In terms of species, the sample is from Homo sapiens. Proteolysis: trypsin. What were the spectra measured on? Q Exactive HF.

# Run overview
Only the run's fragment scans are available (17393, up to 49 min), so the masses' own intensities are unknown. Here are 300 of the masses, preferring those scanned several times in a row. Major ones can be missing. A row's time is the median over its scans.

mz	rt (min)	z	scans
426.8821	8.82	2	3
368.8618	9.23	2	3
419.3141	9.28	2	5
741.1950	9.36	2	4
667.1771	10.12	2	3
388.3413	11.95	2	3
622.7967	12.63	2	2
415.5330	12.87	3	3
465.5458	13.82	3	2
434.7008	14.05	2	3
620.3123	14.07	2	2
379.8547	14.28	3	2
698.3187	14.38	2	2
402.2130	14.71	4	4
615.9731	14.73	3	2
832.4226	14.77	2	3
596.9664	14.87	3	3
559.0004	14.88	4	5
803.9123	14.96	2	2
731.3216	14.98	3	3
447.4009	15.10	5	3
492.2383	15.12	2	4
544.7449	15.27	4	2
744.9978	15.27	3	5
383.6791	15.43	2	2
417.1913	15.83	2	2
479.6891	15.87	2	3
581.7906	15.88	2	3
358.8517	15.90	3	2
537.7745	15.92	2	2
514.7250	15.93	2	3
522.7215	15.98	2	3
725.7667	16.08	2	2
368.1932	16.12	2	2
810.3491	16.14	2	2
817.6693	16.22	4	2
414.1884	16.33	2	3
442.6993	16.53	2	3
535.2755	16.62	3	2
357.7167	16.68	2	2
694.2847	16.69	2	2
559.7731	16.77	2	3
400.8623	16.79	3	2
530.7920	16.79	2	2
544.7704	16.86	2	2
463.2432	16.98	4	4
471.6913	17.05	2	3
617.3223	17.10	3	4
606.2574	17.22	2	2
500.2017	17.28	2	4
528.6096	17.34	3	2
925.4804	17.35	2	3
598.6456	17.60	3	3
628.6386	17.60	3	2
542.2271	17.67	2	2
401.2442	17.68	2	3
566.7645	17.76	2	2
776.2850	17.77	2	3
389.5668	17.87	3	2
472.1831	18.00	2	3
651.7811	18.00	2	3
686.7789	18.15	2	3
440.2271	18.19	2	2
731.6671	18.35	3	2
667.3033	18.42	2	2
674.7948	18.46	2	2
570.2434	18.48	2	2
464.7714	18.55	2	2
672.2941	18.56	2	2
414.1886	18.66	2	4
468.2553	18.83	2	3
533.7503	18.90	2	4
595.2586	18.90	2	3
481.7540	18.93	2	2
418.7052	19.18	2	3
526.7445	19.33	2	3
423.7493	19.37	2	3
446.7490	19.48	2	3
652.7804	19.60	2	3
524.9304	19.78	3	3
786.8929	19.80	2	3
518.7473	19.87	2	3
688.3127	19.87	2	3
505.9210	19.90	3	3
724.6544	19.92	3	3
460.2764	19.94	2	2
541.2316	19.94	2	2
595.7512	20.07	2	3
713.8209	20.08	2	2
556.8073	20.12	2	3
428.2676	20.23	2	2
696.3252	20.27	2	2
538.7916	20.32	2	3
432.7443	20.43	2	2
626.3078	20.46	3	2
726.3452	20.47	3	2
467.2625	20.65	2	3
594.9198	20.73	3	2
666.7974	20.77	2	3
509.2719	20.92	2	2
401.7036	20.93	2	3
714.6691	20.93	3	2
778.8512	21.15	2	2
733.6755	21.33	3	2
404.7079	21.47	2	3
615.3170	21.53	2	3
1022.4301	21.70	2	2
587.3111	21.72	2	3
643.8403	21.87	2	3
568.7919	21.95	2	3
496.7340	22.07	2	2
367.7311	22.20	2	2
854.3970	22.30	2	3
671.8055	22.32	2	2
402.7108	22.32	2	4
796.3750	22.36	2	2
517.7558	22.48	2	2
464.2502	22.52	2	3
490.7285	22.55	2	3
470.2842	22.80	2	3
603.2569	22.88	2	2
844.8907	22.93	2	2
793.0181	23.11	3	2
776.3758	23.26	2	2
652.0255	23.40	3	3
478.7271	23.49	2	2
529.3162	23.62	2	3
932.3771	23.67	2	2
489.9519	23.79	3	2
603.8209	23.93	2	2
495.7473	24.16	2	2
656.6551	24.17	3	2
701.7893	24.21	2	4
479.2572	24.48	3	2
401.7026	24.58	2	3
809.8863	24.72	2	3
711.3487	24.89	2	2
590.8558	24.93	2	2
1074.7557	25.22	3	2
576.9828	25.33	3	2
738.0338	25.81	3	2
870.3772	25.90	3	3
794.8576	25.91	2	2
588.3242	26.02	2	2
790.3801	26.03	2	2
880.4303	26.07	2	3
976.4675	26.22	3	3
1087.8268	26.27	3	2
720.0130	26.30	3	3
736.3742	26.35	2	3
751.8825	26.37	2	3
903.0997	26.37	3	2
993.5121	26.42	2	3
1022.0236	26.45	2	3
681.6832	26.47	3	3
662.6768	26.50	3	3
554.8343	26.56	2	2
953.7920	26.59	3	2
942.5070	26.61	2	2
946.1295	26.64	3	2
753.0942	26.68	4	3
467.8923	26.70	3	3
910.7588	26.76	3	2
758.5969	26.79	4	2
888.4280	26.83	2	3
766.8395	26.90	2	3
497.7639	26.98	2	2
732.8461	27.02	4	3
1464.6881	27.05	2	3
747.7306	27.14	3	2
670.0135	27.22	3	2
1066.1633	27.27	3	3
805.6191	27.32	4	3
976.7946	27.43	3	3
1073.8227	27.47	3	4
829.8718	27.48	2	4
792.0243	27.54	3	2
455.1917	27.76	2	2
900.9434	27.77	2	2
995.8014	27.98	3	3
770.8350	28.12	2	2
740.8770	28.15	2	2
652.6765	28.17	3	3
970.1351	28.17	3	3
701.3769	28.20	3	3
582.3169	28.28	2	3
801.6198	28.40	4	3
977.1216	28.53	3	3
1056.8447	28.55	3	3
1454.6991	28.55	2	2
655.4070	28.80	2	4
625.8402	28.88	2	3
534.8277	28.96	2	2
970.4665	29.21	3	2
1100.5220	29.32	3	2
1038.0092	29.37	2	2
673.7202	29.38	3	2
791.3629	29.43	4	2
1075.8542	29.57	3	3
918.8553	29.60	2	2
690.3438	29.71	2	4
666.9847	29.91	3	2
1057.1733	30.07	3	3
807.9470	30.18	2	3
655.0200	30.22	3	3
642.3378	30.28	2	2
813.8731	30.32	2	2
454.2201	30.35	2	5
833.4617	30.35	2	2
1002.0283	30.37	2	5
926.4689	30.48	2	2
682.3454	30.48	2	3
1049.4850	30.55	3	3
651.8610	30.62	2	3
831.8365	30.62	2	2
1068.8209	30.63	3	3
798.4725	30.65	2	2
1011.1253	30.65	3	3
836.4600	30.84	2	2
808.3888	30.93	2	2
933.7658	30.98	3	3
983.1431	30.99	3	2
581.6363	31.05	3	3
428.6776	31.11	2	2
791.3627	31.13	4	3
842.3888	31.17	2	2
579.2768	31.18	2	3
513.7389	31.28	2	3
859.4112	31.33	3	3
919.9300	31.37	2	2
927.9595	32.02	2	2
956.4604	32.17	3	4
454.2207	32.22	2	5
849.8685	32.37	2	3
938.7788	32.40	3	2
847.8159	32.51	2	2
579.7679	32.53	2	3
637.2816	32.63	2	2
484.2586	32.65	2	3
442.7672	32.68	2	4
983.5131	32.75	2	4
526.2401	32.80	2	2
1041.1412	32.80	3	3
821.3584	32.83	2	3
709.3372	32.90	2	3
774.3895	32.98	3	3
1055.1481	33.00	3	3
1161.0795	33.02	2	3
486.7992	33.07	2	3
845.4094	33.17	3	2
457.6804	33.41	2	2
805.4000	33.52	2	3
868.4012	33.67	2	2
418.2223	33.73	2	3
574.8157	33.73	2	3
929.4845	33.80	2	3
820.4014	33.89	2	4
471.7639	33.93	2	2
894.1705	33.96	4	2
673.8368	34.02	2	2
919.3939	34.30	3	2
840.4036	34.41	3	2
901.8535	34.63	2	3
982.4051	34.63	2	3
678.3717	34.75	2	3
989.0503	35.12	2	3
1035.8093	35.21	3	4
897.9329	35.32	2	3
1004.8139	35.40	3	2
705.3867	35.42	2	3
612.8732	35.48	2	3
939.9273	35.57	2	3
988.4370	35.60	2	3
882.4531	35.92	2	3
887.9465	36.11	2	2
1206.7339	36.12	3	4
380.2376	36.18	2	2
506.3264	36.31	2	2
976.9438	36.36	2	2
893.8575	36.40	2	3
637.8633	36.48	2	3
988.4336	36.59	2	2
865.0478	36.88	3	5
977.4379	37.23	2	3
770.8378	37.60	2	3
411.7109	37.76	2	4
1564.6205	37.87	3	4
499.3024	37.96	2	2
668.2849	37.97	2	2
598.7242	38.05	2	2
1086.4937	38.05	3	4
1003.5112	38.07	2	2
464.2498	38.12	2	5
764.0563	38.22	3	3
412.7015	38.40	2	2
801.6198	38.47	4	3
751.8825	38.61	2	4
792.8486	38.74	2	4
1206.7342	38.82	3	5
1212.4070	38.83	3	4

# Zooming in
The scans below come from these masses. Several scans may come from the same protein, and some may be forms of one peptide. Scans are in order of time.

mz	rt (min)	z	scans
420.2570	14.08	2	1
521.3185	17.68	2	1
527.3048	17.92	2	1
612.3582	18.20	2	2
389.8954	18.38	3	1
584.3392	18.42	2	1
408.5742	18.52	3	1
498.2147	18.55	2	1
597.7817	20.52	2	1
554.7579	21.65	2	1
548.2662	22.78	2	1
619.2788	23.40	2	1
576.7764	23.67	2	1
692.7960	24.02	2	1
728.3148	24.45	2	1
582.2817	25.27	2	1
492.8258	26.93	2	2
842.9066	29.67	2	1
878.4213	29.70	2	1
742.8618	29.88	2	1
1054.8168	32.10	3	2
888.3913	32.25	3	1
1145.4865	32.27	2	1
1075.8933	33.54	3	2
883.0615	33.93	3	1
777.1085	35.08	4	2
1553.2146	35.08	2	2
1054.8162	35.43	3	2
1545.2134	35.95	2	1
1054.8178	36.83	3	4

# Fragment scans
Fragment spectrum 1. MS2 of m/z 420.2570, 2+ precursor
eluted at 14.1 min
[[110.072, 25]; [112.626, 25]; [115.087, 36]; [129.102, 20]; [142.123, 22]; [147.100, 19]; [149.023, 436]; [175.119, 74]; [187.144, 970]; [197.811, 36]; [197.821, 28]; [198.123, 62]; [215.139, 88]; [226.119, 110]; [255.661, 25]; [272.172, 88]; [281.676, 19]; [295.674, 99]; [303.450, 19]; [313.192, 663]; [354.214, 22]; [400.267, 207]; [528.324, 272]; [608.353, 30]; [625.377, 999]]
Interpreted peaks: y1 +R 175.119, y2 +P 272.172, y3 +K 400.267, y4 +Q 528.324, y5 +P 625.377, y5++ 313.192, b2 +TL 215.139, y5-NH3 608.353, a2 187.144, internal PQ-CO 198.123, internal PQ 226.119, internal PQK 354.214
Best candidate: TLPQKPR - 99%
Protein: Uteroglobin (SCGB1A1, P11684)

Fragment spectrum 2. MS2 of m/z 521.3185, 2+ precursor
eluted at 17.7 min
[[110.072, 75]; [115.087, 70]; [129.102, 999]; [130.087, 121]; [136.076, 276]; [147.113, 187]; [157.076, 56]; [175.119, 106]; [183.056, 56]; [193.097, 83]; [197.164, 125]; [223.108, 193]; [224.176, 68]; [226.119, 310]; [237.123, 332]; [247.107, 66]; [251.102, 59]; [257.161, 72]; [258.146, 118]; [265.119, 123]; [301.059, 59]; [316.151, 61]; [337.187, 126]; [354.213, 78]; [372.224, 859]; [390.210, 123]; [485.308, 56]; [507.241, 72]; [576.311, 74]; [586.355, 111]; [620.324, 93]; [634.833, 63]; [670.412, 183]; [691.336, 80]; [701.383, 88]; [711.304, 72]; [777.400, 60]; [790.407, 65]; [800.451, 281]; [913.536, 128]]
Interpreted peaks: y1 +K 147.113, y3 +PQ 372.224, y4 +L 485.308, y5 +T 586.355, y6 +D 701.383, y7 +V 800.451, y8 +L 913.536, b6 670.412, y1-H2O 129.102, y1-NH3 130.087, y2-H2O 257.161, y2-NH3 258.146, y3-H2O 354.213, b2-H2O 224.176, internal VDT 316.151
Best candidate: KLVDTLPQK - 99%
Protein: Uteroglobin (SCGB1A1, P11684)

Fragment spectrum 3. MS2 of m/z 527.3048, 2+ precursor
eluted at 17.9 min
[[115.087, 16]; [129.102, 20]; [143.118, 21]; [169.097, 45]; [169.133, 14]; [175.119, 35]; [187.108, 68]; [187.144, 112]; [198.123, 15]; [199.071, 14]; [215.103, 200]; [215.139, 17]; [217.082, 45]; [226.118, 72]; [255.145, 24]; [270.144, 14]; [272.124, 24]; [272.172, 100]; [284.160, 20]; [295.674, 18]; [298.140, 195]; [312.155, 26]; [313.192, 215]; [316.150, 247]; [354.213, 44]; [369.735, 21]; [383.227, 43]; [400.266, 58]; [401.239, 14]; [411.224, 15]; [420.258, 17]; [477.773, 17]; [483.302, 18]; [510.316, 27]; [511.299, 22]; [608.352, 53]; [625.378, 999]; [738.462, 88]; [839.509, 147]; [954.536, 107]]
Relative to scan 1, this peptide measures about 214.10 Da heavier. Recurring here: that scan's y1, y2, y3, y5 and y5++.
Interpreted peaks: y1 +R 175.119, y2 +P 272.172, y3 +K 400.266, y5 +PQ 625.378, y5++ 313.192, y6 +L 738.462, y6++ 369.735, y7 +T 839.509, y7++ 420.258, y8 +D 954.536, y8++ 477.773, b2 +VD 215.103, b3 +T 316.150, y2-NH3 255.145, y4-H2O 510.316, y4-NH3 511.299, y5-NH3 608.352, b3-H2O 298.140, b4-H2O 411.224, a2 187.108, internal TL-CO 187.144, internal PQ-CO 198.123, internal DT-H2O 199.071, internal TL 215.139, internal DT 217.082, internal PQ 226.118, internal PQK 354.213
Best candidate: VDTLPQKPR - 99%
Protein: Uteroglobin (SCGB1A1, P11684)

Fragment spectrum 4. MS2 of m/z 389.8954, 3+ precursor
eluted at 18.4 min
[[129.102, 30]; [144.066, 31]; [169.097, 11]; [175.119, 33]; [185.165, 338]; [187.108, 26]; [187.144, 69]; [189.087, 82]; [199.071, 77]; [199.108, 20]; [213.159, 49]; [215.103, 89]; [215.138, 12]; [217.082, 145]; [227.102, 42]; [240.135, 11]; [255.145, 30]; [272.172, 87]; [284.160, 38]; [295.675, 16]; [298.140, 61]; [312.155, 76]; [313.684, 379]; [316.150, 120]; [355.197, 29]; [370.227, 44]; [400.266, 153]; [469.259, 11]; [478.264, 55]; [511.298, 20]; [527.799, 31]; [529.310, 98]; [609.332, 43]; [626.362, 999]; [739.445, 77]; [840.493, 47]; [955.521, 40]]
Against scan 3, this peptide measures about 114.07 Da heavier. Recurring here: scan 3's y1, y2 and y3. Shifted by that mass, divided by the ion's charge: scan 3's y5 to 739.445 (y6 here), y5++ to 370.227 (y6++ here).
Interpreted peaks: y1 +R 175.119, y2 +P 272.172, y3 +K 400.266, y4 +Q(deam) 529.310, y5 +P 626.362, y5++ 313.684, y6 +L 739.445, y6++ 370.227, y7 +T 840.493, y8 +D 955.521, y8++ 478.264, y9++ +V 527.799, b2 +LV 213.159, y2-NH3 255.145, y4-H2O 511.298, y5-NH3 609.332, y8-H2O++ 469.259, a2 185.165, internal VD-CO 187.108, internal TL-CO 187.144, internal DT-CO 189.087, internal DT-H2O 199.071, internal PQ(deam)-CO 199.108, internal VD 215.103, internal TL 215.138, internal DT 217.082, internal PQ(deam) 227.102, internal VDT-H2O 298.140, internal VDT 316.150, internal PQ(deam)K 355.197
Best candidate: LVDTLPQ(deam)KPR - 99%
Protein: Uteroglobin (SCGB1A1, P11684)

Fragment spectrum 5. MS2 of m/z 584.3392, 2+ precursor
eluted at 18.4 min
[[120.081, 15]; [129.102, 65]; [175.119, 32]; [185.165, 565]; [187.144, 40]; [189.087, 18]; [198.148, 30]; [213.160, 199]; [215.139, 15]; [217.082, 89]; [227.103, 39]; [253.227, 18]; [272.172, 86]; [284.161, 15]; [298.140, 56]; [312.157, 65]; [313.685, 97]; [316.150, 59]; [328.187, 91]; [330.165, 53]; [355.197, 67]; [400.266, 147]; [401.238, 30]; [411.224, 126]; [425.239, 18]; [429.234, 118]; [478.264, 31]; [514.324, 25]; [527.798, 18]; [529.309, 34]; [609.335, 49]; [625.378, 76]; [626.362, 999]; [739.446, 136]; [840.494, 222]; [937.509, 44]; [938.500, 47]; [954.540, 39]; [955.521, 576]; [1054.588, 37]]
Same neutral mass as scan 4, at another charge and at about the same time. Recurring here: that scan's y4, y5, y5++, y6, y7, y8, y8++ and y9++.
Interpreted peaks: y1 +R 175.119, y2 +P 272.172, y3 +K 400.266, y4 +Q(deam) 529.309, y5 +P 626.362, y5++ 313.685, y6 +L 739.446, y7 +T 840.494, y8 +D 955.521, y8++ 478.264, y9 +V 1054.588, y9++ 527.798, b2 +LV 213.160, b3 +D 328.187, b4 +T 429.234, y5-NH3 609.335, y8-H2O 937.509, y8-NH3 938.500, b4-H2O 411.224, a2 185.165, a4 401.238, internal TL-CO 187.144, internal DT-CO 189.087, internal TL 215.139, internal DT 217.082, internal PQ(deam) 227.103, internal VDT-H2O 298.140, internal DTL-H2O 312.157, internal VDT 316.150, internal DTL 330.165, internal PQ(deam)K 355.197
Best candidate: LVDTLPQ(deam)KPR - 99%
Protein: Uteroglobin (SCGB1A1, P11684)

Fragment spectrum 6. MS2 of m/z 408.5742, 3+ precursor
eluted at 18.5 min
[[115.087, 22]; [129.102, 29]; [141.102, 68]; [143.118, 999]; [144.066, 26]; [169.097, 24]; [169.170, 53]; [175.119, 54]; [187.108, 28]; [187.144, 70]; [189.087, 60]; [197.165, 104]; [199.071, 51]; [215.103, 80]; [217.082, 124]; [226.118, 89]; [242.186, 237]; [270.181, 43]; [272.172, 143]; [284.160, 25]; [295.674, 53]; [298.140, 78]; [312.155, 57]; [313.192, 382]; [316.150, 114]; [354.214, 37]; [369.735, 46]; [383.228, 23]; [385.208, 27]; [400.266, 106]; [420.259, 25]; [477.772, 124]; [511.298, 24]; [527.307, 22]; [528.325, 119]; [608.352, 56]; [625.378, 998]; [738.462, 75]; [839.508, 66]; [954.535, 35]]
Relative to scan 4, this peptide measures about 56.04 Da heavier. Shared peaks include that scan's y1, y2 and y3.
Interpreted peaks: y1 +R 175.119, y2 +P 272.172, y3 +K 400.266, y4 +Q 528.325, y5 +P 625.378, y5++ 313.192, y6 +L 738.462, y6++ 369.735, y7 +T 839.508, y7++ 420.259, y8 +D 954.535, y8++ 477.772, y9++ +V 527.307, b2 +(cam)-LV 270.181, b3 +D 385.208, y4-NH3 511.298, y5-NH3 608.352, a1 143.118, a2 242.186, internal VD-CO 187.108, internal DT-CO 189.087, internal DT-H2O 199.071, internal VD 215.103, internal DT 217.082, internal PQ 226.118, internal VDT-H2O 298.140, internal VDT 316.150, internal PQK 354.214
Best candidate: (cam)-LVDTLPQKPR - 85%
Protein: Uteroglobin (SCGB1A1, P11684)

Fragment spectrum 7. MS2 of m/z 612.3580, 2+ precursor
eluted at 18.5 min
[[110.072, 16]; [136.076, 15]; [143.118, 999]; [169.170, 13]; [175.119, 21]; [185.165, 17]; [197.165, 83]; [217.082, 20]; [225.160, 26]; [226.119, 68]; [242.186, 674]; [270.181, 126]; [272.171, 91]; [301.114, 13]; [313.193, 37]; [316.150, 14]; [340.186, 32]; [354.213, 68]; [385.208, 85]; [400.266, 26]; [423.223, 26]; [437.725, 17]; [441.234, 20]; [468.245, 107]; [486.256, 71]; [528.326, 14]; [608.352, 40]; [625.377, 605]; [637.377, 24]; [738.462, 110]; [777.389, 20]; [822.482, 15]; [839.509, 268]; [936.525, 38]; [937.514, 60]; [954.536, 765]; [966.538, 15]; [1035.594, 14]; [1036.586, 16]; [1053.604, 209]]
The same neutral mass as scan 6, at another charge and at about the same time. Shared peaks include that scan's y2, y3, y4, y5, y5++, y6, y7 and y8.
Interpreted peaks: y1 +R 175.119, y2 +P 272.171, y3 +K 400.266, y4 +Q 528.326, y5 +P 625.377, y5++ 313.193, y6 +L 738.462, y7 +T 839.509, y8 +D 954.536, y9 +V 1053.604, b2 +(cam)-LV 270.181, b3 +D 385.208, b4 +T 486.256, y5-NH3 608.352, y7-NH3 822.482, y8-H2O 936.525, y8-NH3 937.514, y9-H2O 1035.594, y9-NH3 1036.586, b4-H2O 468.245, a1 143.118, a2 242.186, internal DT 217.082, internal PQ 226.119, internal VDT 316.150, internal PQK 354.213
Best candidate: (cam)-LVDTLPQKPR - 80%
Protein: Uteroglobin (SCGB1A1, P11684), if the peptide is right

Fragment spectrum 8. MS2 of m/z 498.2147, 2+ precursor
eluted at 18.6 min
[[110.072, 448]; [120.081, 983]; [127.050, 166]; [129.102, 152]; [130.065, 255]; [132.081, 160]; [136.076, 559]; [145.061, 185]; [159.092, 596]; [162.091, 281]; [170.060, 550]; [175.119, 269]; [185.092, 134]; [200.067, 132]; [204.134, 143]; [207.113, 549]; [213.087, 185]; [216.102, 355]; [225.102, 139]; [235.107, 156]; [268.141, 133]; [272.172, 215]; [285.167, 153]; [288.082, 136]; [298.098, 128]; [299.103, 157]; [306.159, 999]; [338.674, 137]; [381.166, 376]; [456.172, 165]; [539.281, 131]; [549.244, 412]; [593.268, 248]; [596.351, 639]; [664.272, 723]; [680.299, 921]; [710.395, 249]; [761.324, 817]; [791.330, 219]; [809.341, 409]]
Interpreted peaks: y1 +R 175.119, y2 +M 306.159, y4 +QD 549.244, y5 +D 664.272, y6 +P 761.324, y6++ 381.166, b2 +FS 235.107, a2 207.113, internal PDQD 456.172, Imm-F 120.081
Best candidate: FSPDQDMR - 99%
Protein: Uteroglobin (SCGB1A1, P11684)

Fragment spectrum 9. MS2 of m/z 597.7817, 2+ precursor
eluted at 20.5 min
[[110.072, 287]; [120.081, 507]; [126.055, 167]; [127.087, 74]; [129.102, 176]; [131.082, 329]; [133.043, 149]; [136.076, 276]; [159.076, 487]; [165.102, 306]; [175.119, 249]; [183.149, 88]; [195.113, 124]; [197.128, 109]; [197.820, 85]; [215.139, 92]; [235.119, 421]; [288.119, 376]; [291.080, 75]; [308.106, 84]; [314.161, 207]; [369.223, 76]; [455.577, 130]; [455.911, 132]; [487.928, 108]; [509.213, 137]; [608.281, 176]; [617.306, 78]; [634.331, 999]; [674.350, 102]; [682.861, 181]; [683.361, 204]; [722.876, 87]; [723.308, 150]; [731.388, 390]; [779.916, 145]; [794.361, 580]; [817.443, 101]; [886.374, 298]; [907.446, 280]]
Interpreted peaks: y1 +R 175.119, y5 634.331, y6 +C(cam) 794.361, y7 +I 907.446, b2 +SA 159.076, b3 +E 288.119, y5-NH3 617.306, a2 131.082, Imm-F 120.081, Imm-C(cam) 133.043
Best candidate: SAEIC(cam)PSFQR - 99%
Protein: Uteroglobin (SCGB1A1, P11684)

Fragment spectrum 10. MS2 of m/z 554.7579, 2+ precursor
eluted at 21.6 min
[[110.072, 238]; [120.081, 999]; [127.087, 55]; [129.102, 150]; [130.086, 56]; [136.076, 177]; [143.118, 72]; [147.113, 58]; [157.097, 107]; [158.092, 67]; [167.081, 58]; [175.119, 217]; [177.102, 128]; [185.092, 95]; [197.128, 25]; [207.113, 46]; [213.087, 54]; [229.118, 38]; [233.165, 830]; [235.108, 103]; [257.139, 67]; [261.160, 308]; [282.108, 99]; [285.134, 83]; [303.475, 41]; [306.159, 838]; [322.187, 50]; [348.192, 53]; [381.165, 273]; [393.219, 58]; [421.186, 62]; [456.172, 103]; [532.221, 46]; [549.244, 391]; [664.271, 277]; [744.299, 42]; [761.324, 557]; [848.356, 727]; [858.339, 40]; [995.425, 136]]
Compared with scan 8, this peptide measures about 113.09 Da heavier. Shared peaks include that scan's y1, y2, y4, y5, y6 and y6++. Shifted by that mass: scan 8's b2 to 348.192 (b3 here).
Interpreted peaks: y1 +R 175.119, y2 +M 306.159, y3 +D 421.186, y4 +Q 549.244, y5 +D 664.271, y6 +P 761.324, y6++ 381.165, y7 +S 848.356, y8 +F 995.425, b2 +LF 261.160, b3 +S 348.192, y1-NH3 158.092, y4-NH3 532.221, y6-NH3 744.299, a2 233.165, internal SP-CO 157.097, internal SP-H2O 167.081, internal SP 185.092, internal FS-CO 207.113, internal PD 213.087, internal FS 235.108, internal PDQD 456.172, Imm-F 120.081
Best candidate: LFSPDQDMR - 99%
Protein: Uteroglobin (SCGB1A1, P11684)

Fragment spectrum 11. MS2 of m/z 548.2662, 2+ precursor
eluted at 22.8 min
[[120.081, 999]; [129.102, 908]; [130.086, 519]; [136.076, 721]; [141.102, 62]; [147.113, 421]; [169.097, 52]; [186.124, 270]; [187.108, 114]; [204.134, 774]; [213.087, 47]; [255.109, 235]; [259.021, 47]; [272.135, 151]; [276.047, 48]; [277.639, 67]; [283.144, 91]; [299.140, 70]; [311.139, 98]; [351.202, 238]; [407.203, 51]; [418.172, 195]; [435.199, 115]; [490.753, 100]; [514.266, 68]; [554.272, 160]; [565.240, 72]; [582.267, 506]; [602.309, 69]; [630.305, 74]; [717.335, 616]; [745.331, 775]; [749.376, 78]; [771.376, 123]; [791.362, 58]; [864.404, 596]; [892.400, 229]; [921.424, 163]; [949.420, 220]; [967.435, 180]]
Interpreted peaks: y1 +K 147.113, y2 +G 204.134, y3 +F 351.202, y4 +Y 514.266, y7++ +RYF 490.753, b2 +DR 272.135, b3 +Y 435.199, b4 +F 582.267, b5 +Y 745.331, b6 +F 892.400, b7 +G 949.420, y1-H2O 129.102, y1-NH3 130.086, y2-H2O 186.124, y2-NH3 187.108, b2-NH3 255.109, b3-NH3 418.172, b4-NH3 565.240, a3 407.203, a4 554.272, a5 717.335, a6 864.404, a7 921.424, internal YF-CO 283.144, internal YF 311.139, internal RYFY 630.305, Imm-F 120.081, Imm-Y 136.076
Best candidate: DRYFYFGK - 99%
Protein: Pancreatic adenocarcinoma up-regulated factor (ZG16B, Q96DA0)

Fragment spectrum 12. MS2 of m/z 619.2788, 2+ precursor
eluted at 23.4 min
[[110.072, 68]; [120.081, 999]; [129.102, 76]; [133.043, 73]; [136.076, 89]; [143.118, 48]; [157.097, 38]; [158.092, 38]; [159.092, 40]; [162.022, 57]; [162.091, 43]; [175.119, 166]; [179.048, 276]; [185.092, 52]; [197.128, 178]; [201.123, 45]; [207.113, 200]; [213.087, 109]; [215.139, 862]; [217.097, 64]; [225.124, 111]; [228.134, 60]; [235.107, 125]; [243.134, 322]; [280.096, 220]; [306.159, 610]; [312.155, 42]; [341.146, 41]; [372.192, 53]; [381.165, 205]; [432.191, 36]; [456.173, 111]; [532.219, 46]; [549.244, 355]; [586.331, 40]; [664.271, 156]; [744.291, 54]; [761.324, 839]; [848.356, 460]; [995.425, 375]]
Compared with scan 10, this peptide measures about 129.04 Da heavier. Recurring here: that scan's y1, y2, y4, y5, y6, y6++, y7 and y8.
Interpreted peaks: y1 +R 175.119, y2 +M 306.159, y4 +QD 549.244, y5 +D 664.271, y6 +P 761.324, y6++ 381.165, y7 +S 848.356, y8 +F 995.425, b2 +EL 243.134, y1-NH3 158.092, y4-NH3 532.219, y6-NH3 744.291, b2-H2O 225.124, b3-H2O 372.192, a2 215.139, internal SP-CO 157.097, internal SP 185.092, internal FS-CO 207.113, internal PD 213.087, internal FS-H2O 217.097, internal FS 235.107, internal PDQ 341.146, internal PDQD 456.173, Imm-F 120.081
Best candidate: ELFSPDQDMR - 99%
Protein: Uteroglobin (SCGB1A1, P11684)

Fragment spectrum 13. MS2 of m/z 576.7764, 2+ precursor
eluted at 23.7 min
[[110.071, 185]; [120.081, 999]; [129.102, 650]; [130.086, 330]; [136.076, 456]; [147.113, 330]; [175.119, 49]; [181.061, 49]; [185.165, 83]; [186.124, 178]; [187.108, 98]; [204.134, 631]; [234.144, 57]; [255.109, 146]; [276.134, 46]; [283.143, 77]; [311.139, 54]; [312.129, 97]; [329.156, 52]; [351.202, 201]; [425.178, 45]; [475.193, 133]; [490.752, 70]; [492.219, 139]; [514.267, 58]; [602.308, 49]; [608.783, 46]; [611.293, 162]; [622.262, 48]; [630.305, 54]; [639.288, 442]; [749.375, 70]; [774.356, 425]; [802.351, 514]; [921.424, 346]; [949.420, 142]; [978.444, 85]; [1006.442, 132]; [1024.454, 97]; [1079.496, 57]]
Compared with scan 11, the neutral mass is about 57.02 Da heavier. Recurring here: that scan's y1, y2, y3, y4 and y7++. Moved by the same mass: that scan's b2 to 329.156, b3 to 492.219, b4 to 639.288, b5 to 802.351, b6 to 949.420.
Interpreted peaks: y1 +K 147.113, y2 +G 204.134, y3 +F 351.202, y4 +Y 514.267, y7++ +RYF 490.752, b2 +(cam)-DR 329.156, b3 +Y 492.219, b4 +F 639.288, b5 +Y 802.351, b6 +F 949.420, b7 +G 1006.442, y1-H2O 129.102, y1-NH3 130.086, y2-H2O 186.124, y2-NH3 187.108, b2-NH3 312.129, b3-NH3 475.193, b4-NH3 622.262, b4-H2O++ 311.139, a4 611.293, a5 774.356, a6 921.424, a7 978.444, internal RYFY 630.305, Imm-F 120.081, Imm-Y 136.076
Best candidate: (cam)-DRYFYFGK - 90%
Protein: Pancreatic adenocarcinoma up-regulated factor (ZG16B, Q96DA0)

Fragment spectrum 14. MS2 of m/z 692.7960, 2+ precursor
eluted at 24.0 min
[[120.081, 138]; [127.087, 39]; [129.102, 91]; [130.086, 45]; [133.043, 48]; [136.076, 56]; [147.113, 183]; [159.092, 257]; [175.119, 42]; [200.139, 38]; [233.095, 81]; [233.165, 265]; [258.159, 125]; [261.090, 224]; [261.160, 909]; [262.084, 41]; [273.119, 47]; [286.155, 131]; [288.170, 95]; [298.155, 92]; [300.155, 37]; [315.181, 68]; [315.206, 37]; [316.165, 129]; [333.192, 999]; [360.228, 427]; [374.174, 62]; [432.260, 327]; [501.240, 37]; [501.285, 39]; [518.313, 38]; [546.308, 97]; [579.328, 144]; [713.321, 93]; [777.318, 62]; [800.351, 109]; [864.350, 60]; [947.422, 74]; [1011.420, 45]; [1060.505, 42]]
Interpreted peaks: y1 +R 175.119, y6 777.318, y7 +S 864.350, y8 +F 1011.420, b2 +ME 261.090, b3 +L 374.174, y4-CH4SO 501.240, y6-CH4SO 713.321, y7-CH4SO 800.351, y8-CH4SO 947.422, y9-CH4SO 1060.505, a2 233.095, Imm-F 120.081
Best candidate: MELFSPDQDM(ox)R - 80%
Protein: Uteroglobin (SCGB1A1, P11684), if the peptide is right

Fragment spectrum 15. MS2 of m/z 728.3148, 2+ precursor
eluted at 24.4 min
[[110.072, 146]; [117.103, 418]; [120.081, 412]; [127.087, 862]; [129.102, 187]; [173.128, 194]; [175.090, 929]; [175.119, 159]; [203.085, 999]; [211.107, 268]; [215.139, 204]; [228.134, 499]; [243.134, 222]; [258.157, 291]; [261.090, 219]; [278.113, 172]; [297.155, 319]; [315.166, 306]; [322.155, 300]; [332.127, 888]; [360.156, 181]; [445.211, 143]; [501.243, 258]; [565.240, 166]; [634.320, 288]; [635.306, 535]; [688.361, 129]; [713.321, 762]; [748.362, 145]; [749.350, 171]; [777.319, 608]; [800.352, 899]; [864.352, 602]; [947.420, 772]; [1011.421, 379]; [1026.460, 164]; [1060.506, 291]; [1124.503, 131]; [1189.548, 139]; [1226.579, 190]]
Interpreted peaks: y1 +R 175.119, y2 +M(ox) 322.155, y4 +QD 565.240, y6 +PD 777.319, y7 +S 864.352, y8 +F 1011.421, y9 +L 1124.503, b2 +AM 203.085, b3 +E 332.127, b4 +L 445.211, y2-CH4SO 258.157, y4-CH4SO 501.243, y6-CH4SO 713.321, y7-CH4SO 800.352, y8-CH4SO 947.420, y9-CH4SO 1060.506, y10-CH4SO 1189.548, a2 175.090, Imm-F 120.081
Best candidate: AMELFSPDQDM(ox)R - 99%
Protein: Uteroglobin (SCGB1A1, P11684)

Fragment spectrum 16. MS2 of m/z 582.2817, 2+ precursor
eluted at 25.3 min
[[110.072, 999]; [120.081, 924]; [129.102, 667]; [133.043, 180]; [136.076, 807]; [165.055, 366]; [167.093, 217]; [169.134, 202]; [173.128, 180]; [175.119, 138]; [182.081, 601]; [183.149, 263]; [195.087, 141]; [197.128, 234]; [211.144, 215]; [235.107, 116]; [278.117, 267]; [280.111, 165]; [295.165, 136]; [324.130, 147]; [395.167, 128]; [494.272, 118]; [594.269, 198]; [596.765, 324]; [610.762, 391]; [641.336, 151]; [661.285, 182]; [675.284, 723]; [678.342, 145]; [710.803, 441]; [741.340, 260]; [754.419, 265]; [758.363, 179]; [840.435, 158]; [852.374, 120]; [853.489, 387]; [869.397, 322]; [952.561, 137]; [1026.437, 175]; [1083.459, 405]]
Interpreted peaks: y1 +Y 182.081, y2 +I 295.165, b5 594.269, b6 +F 741.340, b7 +Q 869.397, b7-NH3 852.374, Imm-F 120.081, Imm-C(cam) 133.043, Imm-Y 136.076
Best candidate: KAFC(cam)SFQIY - 99%
Protein: Cystatin-C (CST3, P01034)

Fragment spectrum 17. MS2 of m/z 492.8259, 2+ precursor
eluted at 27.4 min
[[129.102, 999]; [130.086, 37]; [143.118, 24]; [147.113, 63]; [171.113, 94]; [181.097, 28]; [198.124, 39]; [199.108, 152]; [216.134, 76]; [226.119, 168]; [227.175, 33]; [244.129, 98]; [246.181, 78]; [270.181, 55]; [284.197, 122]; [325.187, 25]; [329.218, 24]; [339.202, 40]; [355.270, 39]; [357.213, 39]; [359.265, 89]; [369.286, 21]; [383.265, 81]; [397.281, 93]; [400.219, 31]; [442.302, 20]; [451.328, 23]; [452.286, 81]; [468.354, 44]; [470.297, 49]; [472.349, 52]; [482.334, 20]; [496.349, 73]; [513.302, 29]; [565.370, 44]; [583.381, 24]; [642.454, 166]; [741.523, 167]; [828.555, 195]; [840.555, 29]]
Interpreted peaks: y1 +K 147.113, y2 +V 246.181, y3 +L 359.265, y4 +L 472.349, y6 +GL 642.454, y7 +V 741.523, y8 +S 828.555, b2 +(cam)-VS 244.129, b4 +VG 400.219, b5 +L 513.302, y1-NH3 130.086, b2-H2O 226.119, b3-H2O 325.187, a1 129.102, a2 216.134, internal GL-CO 143.118, internal GL 171.113, internal LL 227.175, internal VGL 270.181, internal GLL 284.197, internal SVGL 357.213, internal VGLL 383.265, internal GLLL 397.281
Best candidate: (cam)-VSVGLLLVK - 90%
Protein: Pancreatic adenocarcinoma up-regulated factor (ZG16B, Q96DA0)

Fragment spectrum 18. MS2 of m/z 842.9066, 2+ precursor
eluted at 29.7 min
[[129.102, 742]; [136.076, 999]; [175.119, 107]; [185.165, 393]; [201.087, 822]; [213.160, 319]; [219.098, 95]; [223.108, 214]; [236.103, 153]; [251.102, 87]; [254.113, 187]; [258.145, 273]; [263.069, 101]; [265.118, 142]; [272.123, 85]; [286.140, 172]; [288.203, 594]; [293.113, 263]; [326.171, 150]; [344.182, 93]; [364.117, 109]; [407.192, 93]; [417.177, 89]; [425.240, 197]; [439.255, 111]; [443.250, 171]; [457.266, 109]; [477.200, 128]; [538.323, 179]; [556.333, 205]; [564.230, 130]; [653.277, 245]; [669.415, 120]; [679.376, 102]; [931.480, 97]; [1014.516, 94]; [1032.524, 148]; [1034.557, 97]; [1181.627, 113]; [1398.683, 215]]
Interpreted peaks: y2 +EA 219.098, y6 653.277, b2 +VI 213.160, b4 +ET 443.250, b5 +L 556.333, b6 +L 669.415, b8 +M(ox)D 931.480, b9 +T 1032.524, y2-H2O 201.087, b4-H2O 425.240, b5-H2O 538.323, b9-H2O 1014.516, a2 185.165, internal SY-CO 223.108, internal SY 251.102, internal PSS-H2O 254.113, internal M(ox)D 263.069, internal YE-CO 265.118, internal PSS 272.123, internal TPS 286.140, internal YE 293.113, internal IET-H2O 326.171, internal IET 344.182, internal M(ox)DT 364.117, internal IETL 457.266, internal LM(ox)DT 477.200, internal PSSYE 564.230, Imm-Y 136.076
Best candidate: VIETLLM(ox)DTPSSYEA - 90%
Protein: Uteroglobin (SCGB1A1, P11684)

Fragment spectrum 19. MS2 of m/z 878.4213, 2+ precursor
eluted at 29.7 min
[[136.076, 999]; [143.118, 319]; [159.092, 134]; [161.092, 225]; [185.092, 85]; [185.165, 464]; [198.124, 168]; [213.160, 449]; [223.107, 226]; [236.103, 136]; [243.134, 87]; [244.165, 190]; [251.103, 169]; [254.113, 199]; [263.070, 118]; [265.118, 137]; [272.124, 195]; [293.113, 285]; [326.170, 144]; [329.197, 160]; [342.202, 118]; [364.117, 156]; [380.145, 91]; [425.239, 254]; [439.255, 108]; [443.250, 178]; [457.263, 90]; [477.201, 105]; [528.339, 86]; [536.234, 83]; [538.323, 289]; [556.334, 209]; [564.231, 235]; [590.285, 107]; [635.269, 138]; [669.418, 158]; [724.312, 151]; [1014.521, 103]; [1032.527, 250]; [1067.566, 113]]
Relative to scan 18, the neutral mass is about 71.03 Da heavier. The peaks in common include scan 18's b2, b4, b5, b6 and b9. Moved by the same mass: that scan's y6 to 724.312 (y7 here).
Interpreted peaks: y2 +AA 161.092, y7 724.312, b2 +VI 213.160, b3 +E 342.202, b4 +T 443.250, b5 +L 556.334, b6 +L 669.418, b9 +M(ox)DT 1032.527, y3-H2O 272.124, b4-H2O 425.239, b5-H2O 538.323, b9-H2O 1014.521, a2 185.165, a5 528.339, internal PS 185.092, internal SY-CO 223.107, internal IE 243.134, internal SY 251.103, internal M(ox)D 263.070, internal YE-CO 265.118, internal YE 293.113, internal M(ox)DT 364.117, internal SYE 380.145, internal IETL 457.263, internal LM(ox)DT 477.201, internal PSSYE 564.231, internal PSSYEA 635.269, Imm-Y 136.076
Best candidate: VIETLLM(ox)DTPSSYEAA - 90%
Protein: Uteroglobin (SCGB1A1, P11684)

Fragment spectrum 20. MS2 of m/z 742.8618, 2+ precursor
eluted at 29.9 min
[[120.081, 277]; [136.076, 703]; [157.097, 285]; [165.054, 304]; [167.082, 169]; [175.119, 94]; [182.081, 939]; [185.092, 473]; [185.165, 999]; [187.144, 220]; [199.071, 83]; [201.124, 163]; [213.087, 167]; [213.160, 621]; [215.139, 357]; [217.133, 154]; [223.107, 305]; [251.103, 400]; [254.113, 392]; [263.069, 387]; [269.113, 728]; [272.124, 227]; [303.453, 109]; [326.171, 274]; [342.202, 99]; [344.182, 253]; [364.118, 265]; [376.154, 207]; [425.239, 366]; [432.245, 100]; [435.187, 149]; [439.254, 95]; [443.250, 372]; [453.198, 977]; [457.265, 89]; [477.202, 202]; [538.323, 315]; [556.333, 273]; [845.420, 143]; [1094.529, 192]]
Against scan 18, the neutral mass is about 200.09 Da lighter. Recurring here: scan 18's b2, b4 and b5. Shifted by that mass: scan 18's y6 to 453.198 (y4 here).
Interpreted peaks: y1 +Y 182.081, y2 +S 269.113, y4 +PS 453.198, b2 +VI 213.160, b3 +E 342.202, b4 +T 443.250, b5 +L 556.333, y2-H2O 251.103, y4-H2O 435.187, b4-H2O 425.239, b5-H2O 538.323, a2 185.165, internal PS-CO 157.097, internal PS-H2O 167.082, internal PS 185.092, internal TL-CO 187.144, internal TL 215.139, internal PSS-H2O 254.113, internal M(ox)D 263.069, internal PSS 272.124, internal IET-H2O 326.171, internal IET 344.182, internal M(ox)DT 364.118, internal LM(ox)D 376.154, internal IETL 457.265, internal LM(ox)DT 477.202, Imm-Y 136.076
Best candidate: VIETLLM(ox)DTPSSY - 99%
Protein: Uteroglobin (SCGB1A1, P11684)

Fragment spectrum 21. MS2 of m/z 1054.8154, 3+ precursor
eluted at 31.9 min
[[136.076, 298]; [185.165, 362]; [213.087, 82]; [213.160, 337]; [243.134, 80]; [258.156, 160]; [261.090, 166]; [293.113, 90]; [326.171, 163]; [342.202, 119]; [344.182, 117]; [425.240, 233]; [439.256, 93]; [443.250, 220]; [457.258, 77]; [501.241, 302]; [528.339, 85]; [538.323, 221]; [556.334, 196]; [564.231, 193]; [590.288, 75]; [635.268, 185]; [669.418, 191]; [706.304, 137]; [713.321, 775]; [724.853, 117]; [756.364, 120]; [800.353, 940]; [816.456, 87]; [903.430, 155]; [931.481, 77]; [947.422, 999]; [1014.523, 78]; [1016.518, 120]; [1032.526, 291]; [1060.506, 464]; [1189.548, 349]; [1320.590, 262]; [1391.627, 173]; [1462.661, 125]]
Interpreted peaks: b2 +VI 213.160, b3 +E 342.202, b4 +T 443.250, b5 +L 556.334, b6 +L 669.418, b7 +M(ox) 816.456, b8 +D 931.481, b9 +T 1032.526, b4-H2O 425.240, b5-H2O 538.323, b9-H2O 1014.523, a2 185.165, a5 528.339, internal IET-H2O 326.171, internal IET 344.182, internal PSSYE 564.231, internal PSSYEA 635.268, Imm-Y 136.076
Best candidate: VIETLLM(ox)DTPSSYEAAM(cam)ELFSPDQDMR - 15%; VIETLLM(ox)DTPSSYEAAME(cam)LFSPDQDMR - 5%; VIETLLM(ox)DTPSSYEAAMELFSPDQDM(cam)R - 5%; VIETLLM(ox)DTPSSYEAAMELFSPD(cam)QDMR - 5%
Protein: Uteroglobin (SCGB1A1, P11684), if the peptide is right

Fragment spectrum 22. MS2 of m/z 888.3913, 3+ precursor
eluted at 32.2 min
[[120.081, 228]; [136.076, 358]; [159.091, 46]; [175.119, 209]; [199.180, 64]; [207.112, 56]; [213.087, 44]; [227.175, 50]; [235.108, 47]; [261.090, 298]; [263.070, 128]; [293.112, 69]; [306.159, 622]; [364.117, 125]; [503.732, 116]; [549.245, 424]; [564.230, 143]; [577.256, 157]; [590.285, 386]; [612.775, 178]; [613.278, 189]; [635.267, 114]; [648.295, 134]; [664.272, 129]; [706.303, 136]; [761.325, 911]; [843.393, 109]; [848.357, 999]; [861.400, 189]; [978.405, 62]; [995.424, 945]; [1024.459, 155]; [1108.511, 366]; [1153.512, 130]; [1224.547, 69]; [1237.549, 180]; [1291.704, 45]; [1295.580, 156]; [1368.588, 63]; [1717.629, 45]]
Against scan 12, the neutral mass is about 1425.61 Da heavier. Shared peaks include that scan's y1, y2, y4, y5, y6, y7 and y8.
Interpreted peaks: y1 +R 175.119, y2 +M 306.159, y4 +QD 549.245, y5 +D 664.272, y6 +P 761.325, y7 +S 848.357, y8 +F 995.424, y9 +L 1108.511, y10 +E 1237.549, y11 +M 1368.588, b2 +LL 227.175, b5 +M(ox)DT 590.285, b8 +PSS 861.400, b9 +Y 1024.459, b10 +E 1153.512, b11 +A 1224.547, b12 +A 1295.580, y8-NH3 978.405, b8-H2O 843.393, a2 199.180, internal FS-CO 207.112, internal PD 213.087, internal FS 235.108, internal ME 261.090, internal M(ox)D 263.070, internal YE 293.112, internal M(ox)DT 364.117, internal PSSYE 564.230, internal PSSYEA 635.267, Imm-F 120.081, Imm-Y 136.076
Best candidate: LLM(ox)DTPSSYEAAMELFSPDQDMR - 99%
Protein: Uteroglobin (SCGB1A1, P11684)

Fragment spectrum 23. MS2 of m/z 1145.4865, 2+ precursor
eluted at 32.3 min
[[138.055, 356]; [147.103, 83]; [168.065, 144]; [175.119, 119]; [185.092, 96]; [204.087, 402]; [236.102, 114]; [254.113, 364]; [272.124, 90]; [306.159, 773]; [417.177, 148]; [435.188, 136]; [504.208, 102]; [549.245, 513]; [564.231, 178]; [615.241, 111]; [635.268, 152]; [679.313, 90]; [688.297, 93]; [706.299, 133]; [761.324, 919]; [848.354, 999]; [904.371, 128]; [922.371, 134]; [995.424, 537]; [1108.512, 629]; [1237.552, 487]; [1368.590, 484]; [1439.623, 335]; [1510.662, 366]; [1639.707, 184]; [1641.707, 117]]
Against scan 12, this peptide measures about 1052.42 Da heavier. Recurring here: scan 12's y1, y2, y4, y6, y7 and y8.
Interpreted peaks: y1 +R 175.119, y2 +M 306.159, y4 +QD 549.245, y6 +PD 761.324, y7 +S 848.354, y8 +F 995.424, y9 +L 1108.512, y10 +E 1237.552, y11 +M 1368.590, y12 +A 1439.623, y13 +A 1510.662, y14 +E 1639.707, b9 922.371, b9-H2O 904.371, internal PS 185.092, internal PSS-H2O 254.113, internal PSS 272.124, internal PSSY 435.188, internal PSSYE 564.231, internal PSSYEA 635.268
Best candidate: DTPSSYEAAMELFSPDQDMR - 99%
Protein: Uteroglobin (SCGB1A1, P11684)

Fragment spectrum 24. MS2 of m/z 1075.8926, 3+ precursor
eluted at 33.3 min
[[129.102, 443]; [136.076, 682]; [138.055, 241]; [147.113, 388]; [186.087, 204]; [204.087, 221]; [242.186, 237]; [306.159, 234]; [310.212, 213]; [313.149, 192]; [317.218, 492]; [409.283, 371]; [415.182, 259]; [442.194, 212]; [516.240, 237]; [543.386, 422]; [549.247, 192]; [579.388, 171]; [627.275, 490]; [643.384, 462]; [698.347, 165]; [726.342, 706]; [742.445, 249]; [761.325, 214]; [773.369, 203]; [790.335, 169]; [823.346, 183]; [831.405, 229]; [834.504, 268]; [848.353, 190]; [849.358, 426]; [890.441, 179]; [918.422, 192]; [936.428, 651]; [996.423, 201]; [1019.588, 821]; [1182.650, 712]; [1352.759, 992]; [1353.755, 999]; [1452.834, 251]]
Interpreted peaks: y1 +K 147.113, y3 +GI 317.218, y5 +LL 543.386, y7 +YQ 834.504, y9 +GQ 1019.588, y10 +Y 1182.650, y12 +GI 1352.759, b4 415.182, b8 773.369, b9 +Y 936.428, y1-H2O 129.102, y2-H2O 242.186, b9-H2O 918.422, internal GQ 186.087, internal PSQ 313.149, internal PSQE 442.194, internal PSQEGQ 627.275, Imm-Y 136.076, y12 M+1 1353.755
Best candidate: LDGQ(deam)ISSAYPSQEGQVLVGIYGQYQLLGIK - 85%
Protein: Pancreatic adenocarcinoma up-regulated factor (ZG16B, Q96DA0)

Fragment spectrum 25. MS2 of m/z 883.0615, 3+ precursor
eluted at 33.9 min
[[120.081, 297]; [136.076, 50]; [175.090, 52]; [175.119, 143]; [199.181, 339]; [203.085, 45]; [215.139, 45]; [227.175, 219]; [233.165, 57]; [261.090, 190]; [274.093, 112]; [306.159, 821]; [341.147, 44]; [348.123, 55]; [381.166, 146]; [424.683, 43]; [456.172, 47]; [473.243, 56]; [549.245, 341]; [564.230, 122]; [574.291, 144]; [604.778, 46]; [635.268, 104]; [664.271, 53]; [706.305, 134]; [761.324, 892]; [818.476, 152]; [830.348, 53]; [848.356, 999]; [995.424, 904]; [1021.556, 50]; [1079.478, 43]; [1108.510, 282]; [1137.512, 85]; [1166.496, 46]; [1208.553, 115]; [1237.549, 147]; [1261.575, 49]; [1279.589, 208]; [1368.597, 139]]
Compared with scan 22, this peptide measures about 15.99 Da lighter. The peaks in common include that scan's y4, y5, y6, y7, y8, y9, y10 and y11. Shifted by that mass: that scan's b5 to 574.291, b10 to 1137.512, b11 to 1208.553, b12 to 1279.589.
Interpreted peaks: y1 +R 175.119, y2 +M 306.159, y4 +QD 549.245, y5 +D 664.271, y6 +P 761.324, y6++ 381.166, y7 +S 848.356, y7++ 424.683, y8 +F 995.424, y9 +L 1108.510, y10 +E 1237.549, y11 +M 1368.597, b2 +LL 227.175, b4 +MD 473.243, b5 +T 574.291, b10 1137.512, b11 +A 1208.553, b12 +A 1279.589, y7-H2O 830.348, b12-H2O 1261.575, a2 199.181, internal AM-CO 175.090, internal AM 203.085, internal ME 261.090, internal PDQ 341.147, internal MDT 348.123, internal PDQD 456.172, internal PSSYE 564.230, internal PSSYEA 635.268, Imm-F 120.081, Imm-Y 136.076
Best candidate: LLMDTPSSYEAAMELFSPDQDMR - 99%
Protein: Uteroglobin (SCGB1A1, P11684)

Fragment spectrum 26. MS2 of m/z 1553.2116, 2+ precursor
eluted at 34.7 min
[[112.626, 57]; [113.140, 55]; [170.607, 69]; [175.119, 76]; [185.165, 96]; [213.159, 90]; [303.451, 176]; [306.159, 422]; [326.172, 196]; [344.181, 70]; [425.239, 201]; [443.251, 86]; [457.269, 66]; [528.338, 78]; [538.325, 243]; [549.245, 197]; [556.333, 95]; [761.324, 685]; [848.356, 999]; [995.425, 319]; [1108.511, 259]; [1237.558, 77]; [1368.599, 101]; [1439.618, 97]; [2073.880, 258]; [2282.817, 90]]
Relative to scan 22, the neutral mass is about 442.26 Da heavier. Shared peaks include that scan's y2, y4, y6, y7, y8, y9, y10 and y11.
Interpreted peaks: y1 +R 175.119, y2 +M 306.159, y4 +QD 549.245, y6 +PD 761.324, y7 +S 848.356, y8 +F 995.425, y9 +L 1108.511, y10 +E 1237.558, y11 +M 1368.599, y12 +A 1439.618, y18 2073.880, b2 +VI 213.159, b4 +ET 443.251, b5 +L 556.333, b4-H2O 425.239, b5-H2O 538.325, a2 185.165, a5 528.338, internal IET-H2O 326.172, internal IET 344.181, internal IETL 457.269
Best candidate: VIETLLM(ox)DTPSSYEAAMELFSPDQDMR - 99%
Protein: Uteroglobin (SCGB1A1, P11684)

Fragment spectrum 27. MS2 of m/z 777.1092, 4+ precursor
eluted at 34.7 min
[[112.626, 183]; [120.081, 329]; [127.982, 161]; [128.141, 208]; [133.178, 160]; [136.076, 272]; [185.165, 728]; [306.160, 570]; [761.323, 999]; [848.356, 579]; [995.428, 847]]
Interpreted peaks: y2 +MR 306.160, y6 761.323, y7 +S 848.356, y8 +F 995.428, a2 185.165, Imm-F 120.081, Imm-Y 136.076
Best candidate: VIETLLMDTPSSYEAAM(ox)ELFSPDQDMR - 30%; VIETLLM(ox)DTPSSYEAAMELFSPDQDMR - 30%
Protein: Uteroglobin (SCGB1A1, P11684), if the peptide is right

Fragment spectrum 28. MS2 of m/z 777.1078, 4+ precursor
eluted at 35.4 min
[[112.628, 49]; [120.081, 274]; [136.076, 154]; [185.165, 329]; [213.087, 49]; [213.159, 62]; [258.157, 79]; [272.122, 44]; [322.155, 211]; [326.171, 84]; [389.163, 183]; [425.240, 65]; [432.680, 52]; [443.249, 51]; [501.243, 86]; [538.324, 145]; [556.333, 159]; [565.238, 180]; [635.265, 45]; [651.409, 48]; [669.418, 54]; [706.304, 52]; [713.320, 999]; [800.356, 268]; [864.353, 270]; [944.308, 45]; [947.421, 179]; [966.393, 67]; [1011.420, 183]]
Same neutral mass as scan 26, in a different charge state. A modification may sit on another residue here, which would move the fragments between the two sites. The peaks in common include scan 26's b2, b4 and b5.
Interpreted peaks: y2 +M(ox)R 322.155, y4 +QD 565.238, y6++ +PD 389.163, y7 +S 864.353, y7++ 432.680, y8 +F 1011.420, b2 +VI 213.159, b4 +ET 443.249, b5 +L 556.333, b6 +L 669.418, y2-CH4SO 258.157, y4-CH4SO 501.243, y6-CH4SO 713.320, y7-CH4SO 800.356, y8-CH4SO 947.421, b4-H2O 425.240, b5-H2O 538.324, b6-H2O 651.409, a2 185.165, internal PD 213.087, internal PSS 272.122, internal PSSYEA 635.265, Imm-F 120.081, Imm-Y 136.076
Best candidate: VIETLLMDTPSSYEAAMELFSPDQDM(ox)R - 90%
Protein: Uteroglobin (SCGB1A1, P11684)

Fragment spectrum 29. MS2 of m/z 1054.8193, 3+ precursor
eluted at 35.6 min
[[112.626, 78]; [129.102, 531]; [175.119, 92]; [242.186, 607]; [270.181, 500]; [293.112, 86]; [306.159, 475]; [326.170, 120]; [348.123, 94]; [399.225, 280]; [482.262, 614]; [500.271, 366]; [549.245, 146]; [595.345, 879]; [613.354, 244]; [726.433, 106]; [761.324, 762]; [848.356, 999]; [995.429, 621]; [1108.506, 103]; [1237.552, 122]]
Interpreted peaks: y1 +R 175.119, y2 +M 306.159, y4 +QD 549.245, y6 +PD 761.324, y7 +S 848.356, y8 +F 995.429, y9 +L 1108.506, y10 +E 1237.552, b2 +(cam)-VI 270.181, b3 +E 399.225, b4 +T 500.271, b5 +L 613.354, b6 +L 726.433, b4-H2O 482.262, b5-H2O 595.345, a1 129.102, a2 242.186, internal YE 293.112, internal MDT 348.123
Best candidate: (cam)-VIETLLMDTPSSYEAAM(ox)ELFSPDQDMR - 50%; (cam)-VIETLLM(ox)DTPSSYEAAMELFSPDQDMR - 25%
Protein: Uteroglobin (SCGB1A1, P11684), if the peptide is right

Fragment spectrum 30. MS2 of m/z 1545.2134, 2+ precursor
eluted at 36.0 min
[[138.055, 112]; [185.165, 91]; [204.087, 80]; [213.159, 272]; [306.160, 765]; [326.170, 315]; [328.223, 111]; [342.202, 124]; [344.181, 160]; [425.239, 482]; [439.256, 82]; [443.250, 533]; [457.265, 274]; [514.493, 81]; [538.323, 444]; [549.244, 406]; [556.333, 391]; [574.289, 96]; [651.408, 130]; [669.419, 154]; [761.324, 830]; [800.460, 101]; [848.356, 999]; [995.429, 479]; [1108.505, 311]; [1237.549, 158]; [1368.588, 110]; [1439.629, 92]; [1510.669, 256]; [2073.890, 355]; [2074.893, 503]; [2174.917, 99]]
Compared with scan 28, this peptide measures about 15.99 Da lighter. Recurring here: that scan's b2, b4, b5 and b6. Moved by the same mass: scan 28's y2 to 306.160, y4 to 549.244, y7 to 848.356, y8 to 995.429.
Interpreted peaks: y2 +MR 306.160, y4 +QD 549.244, y6 +PD 761.324, y7 +S 848.356, y8 +F 995.429, y9 +L 1108.505, y10 +E 1237.549, y11 +M 1368.588, y12 +A 1439.629, y13 +A 1510.669, y18 2073.890, y19 +T 2174.917, b2 +VI 213.159, b3 +E 342.202, b4 +T 443.250, b5 +L 556.333, b6 +L 669.419, b7 +M 800.460, b4-H2O 425.239, b5-H2O 538.323, b6-H2O 651.408, a2 185.165, internal IET-H2O 326.170, internal TLL 328.223, internal IET 344.181, internal IETL 457.265, y18 M+1 2074.893
Best candidate: VIETLLMDTPSSYEAAMELFSPDQDMR - 99%
Protein: Uteroglobin (SCGB1A1, P11684)

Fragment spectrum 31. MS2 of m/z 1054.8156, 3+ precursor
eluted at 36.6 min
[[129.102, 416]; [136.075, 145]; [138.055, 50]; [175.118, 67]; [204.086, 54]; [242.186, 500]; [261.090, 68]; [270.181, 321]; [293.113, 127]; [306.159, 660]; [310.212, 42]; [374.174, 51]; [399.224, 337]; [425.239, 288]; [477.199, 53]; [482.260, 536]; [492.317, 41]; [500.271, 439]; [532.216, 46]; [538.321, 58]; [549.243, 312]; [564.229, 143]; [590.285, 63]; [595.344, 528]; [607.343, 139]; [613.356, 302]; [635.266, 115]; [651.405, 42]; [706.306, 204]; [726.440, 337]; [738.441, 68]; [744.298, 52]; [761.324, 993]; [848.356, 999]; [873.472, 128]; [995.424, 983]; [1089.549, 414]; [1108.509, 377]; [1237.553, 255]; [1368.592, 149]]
Relative to scan 26, this peptide measures about 57.02 Da heavier. Recurring here: scan 26's y2, y4, y6, y7, y8, y9, y10 and y11. Moved by the same mass: scan 26's b2 to 270.181, b4 to 500.271, b5 to 613.356.
Interpreted peaks: y1 +R 175.118, y2 +M 306.159, y4 +QD 549.243, y6 +PD 761.324, y7 +S 848.356, y8 +F 995.424, y9 +L 1108.509, y10 +E 1237.553, y11 +M 1368.592, b2 +(cam)-VI 270.181, b3 +E 399.224, b4 +T 500.271, b5 +L 613.356, b6 +L 726.440, b7 +M(ox) 873.472, b9 +DT 1089.549, y4-NH3 532.216, y6-NH3 744.298, b4-H2O 482.260, b5-H2O 595.344, a1 129.102, a2 242.186, internal ME 261.090, internal YE 293.113, internal MEL 374.174, internal LM(ox)DT 477.199, internal PSSYE 564.229, internal PSSYEA 635.266, Imm-Y 136.075
Best candidate: (cam)-VIETLLM(ox)DTPSSYEAAMELFSPDQDMR - 75%
Protein: Uteroglobin (SCGB1A1, P11684), if the peptide is right

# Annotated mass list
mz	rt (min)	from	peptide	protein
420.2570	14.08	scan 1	TLPQKPR	SCGB1A1
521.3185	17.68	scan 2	KLVDTLPQK	SCGB1A1
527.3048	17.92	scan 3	VDTLPQKPR	SCGB1A1
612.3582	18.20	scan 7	(cam)-LVDTLPQKPR (uncertain)	SCGB1A1, if the peptide is right
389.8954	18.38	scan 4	LVDTLPQ(deam)KPR	SCGB1A1
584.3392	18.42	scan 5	LVDTLPQ(deam)KPR	SCGB1A1
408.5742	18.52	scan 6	(cam)-LVDTLPQKPR	SCGB1A1
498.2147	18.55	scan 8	FSPDQDMR	SCGB1A1
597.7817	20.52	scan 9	SAEIC(cam)PSFQR	SCGB1A1
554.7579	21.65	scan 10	LFSPDQDMR	SCGB1A1
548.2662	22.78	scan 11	DRYFYFGK	ZG16B
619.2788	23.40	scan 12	ELFSPDQDMR	SCGB1A1
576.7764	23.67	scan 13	(cam)-DRYFYFGK	ZG16B
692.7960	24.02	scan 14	MELFSPDQDM(ox)R (uncertain)	SCGB1A1, if the peptide is right
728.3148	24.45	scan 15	AMELFSPDQDM(ox)R	SCGB1A1
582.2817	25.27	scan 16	KAFC(cam)SFQIY	CST3
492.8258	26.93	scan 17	(cam)-VSVGLLLVK	ZG16B
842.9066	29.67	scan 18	VIETLLM(ox)DTPSSYEA	SCGB1A1
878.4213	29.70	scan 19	VIETLLM(ox)DTPSSYEAA	SCGB1A1
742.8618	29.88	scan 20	VIETLLM(ox)DTPSSY	SCGB1A1
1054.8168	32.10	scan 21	VIETLLM(ox)DTPSSYEAAM(cam)ELFSPDQDMR (only a guess)	SCGB1A1, if the peptide is right
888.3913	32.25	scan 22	LLM(ox)DTPSSYEAAMELFSPDQDMR	SCGB1A1
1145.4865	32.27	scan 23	DTPSSYEAAMELFSPDQDMR	SCGB1A1
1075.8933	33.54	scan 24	LDGQ(deam)ISSAYPSQEGQVLVGIYGQYQLLGIK	ZG16B
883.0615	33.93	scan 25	LLMDTPSSYEAAMELFSPDQDMR	SCGB1A1
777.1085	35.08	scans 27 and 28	VIETLLMDTPSSYEAAMELFSPDQDM(ox)R	SCGB1A1
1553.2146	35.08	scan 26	VIETLLM(ox)DTPSSYEAAMELFSPDQDMR	SCGB1A1
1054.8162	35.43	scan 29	(cam)-VIETLLMDTPSSYEAAM(ox)ELFSPDQDMR (only a guess)	SCGB1A1, if the peptide is right
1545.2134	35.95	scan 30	VIETLLMDTPSSYEAAMELFSPDQDMR	SCGB1A1
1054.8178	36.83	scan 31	(cam)-VIETLLM(ox)DTPSSYEAAMELFSPDQDMR (uncertain)	SCGB1A1, if the peptide is right

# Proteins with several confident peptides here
- Scans 1, 2, 3, 4, 5, 6, 8, 9, 10, 12, 15, 18, 19, 20, 22, 23, 25, 26, 28 and 30: 15 peptides of Uteroglobin (SCGB1A1, P11684). These scans cover residues 20-56 and 64-74 of its 91 residues. Scans 7, 14, 21, 27, 29 and 31 may belong here too.
- Scans 11, 13, 17 and 24: 3 peptides of Pancreatic adenocarcinoma up-regulated factor (ZG16B, Q96DA0). These scans cover residues 43-51 and 104-141 of its 172 residues.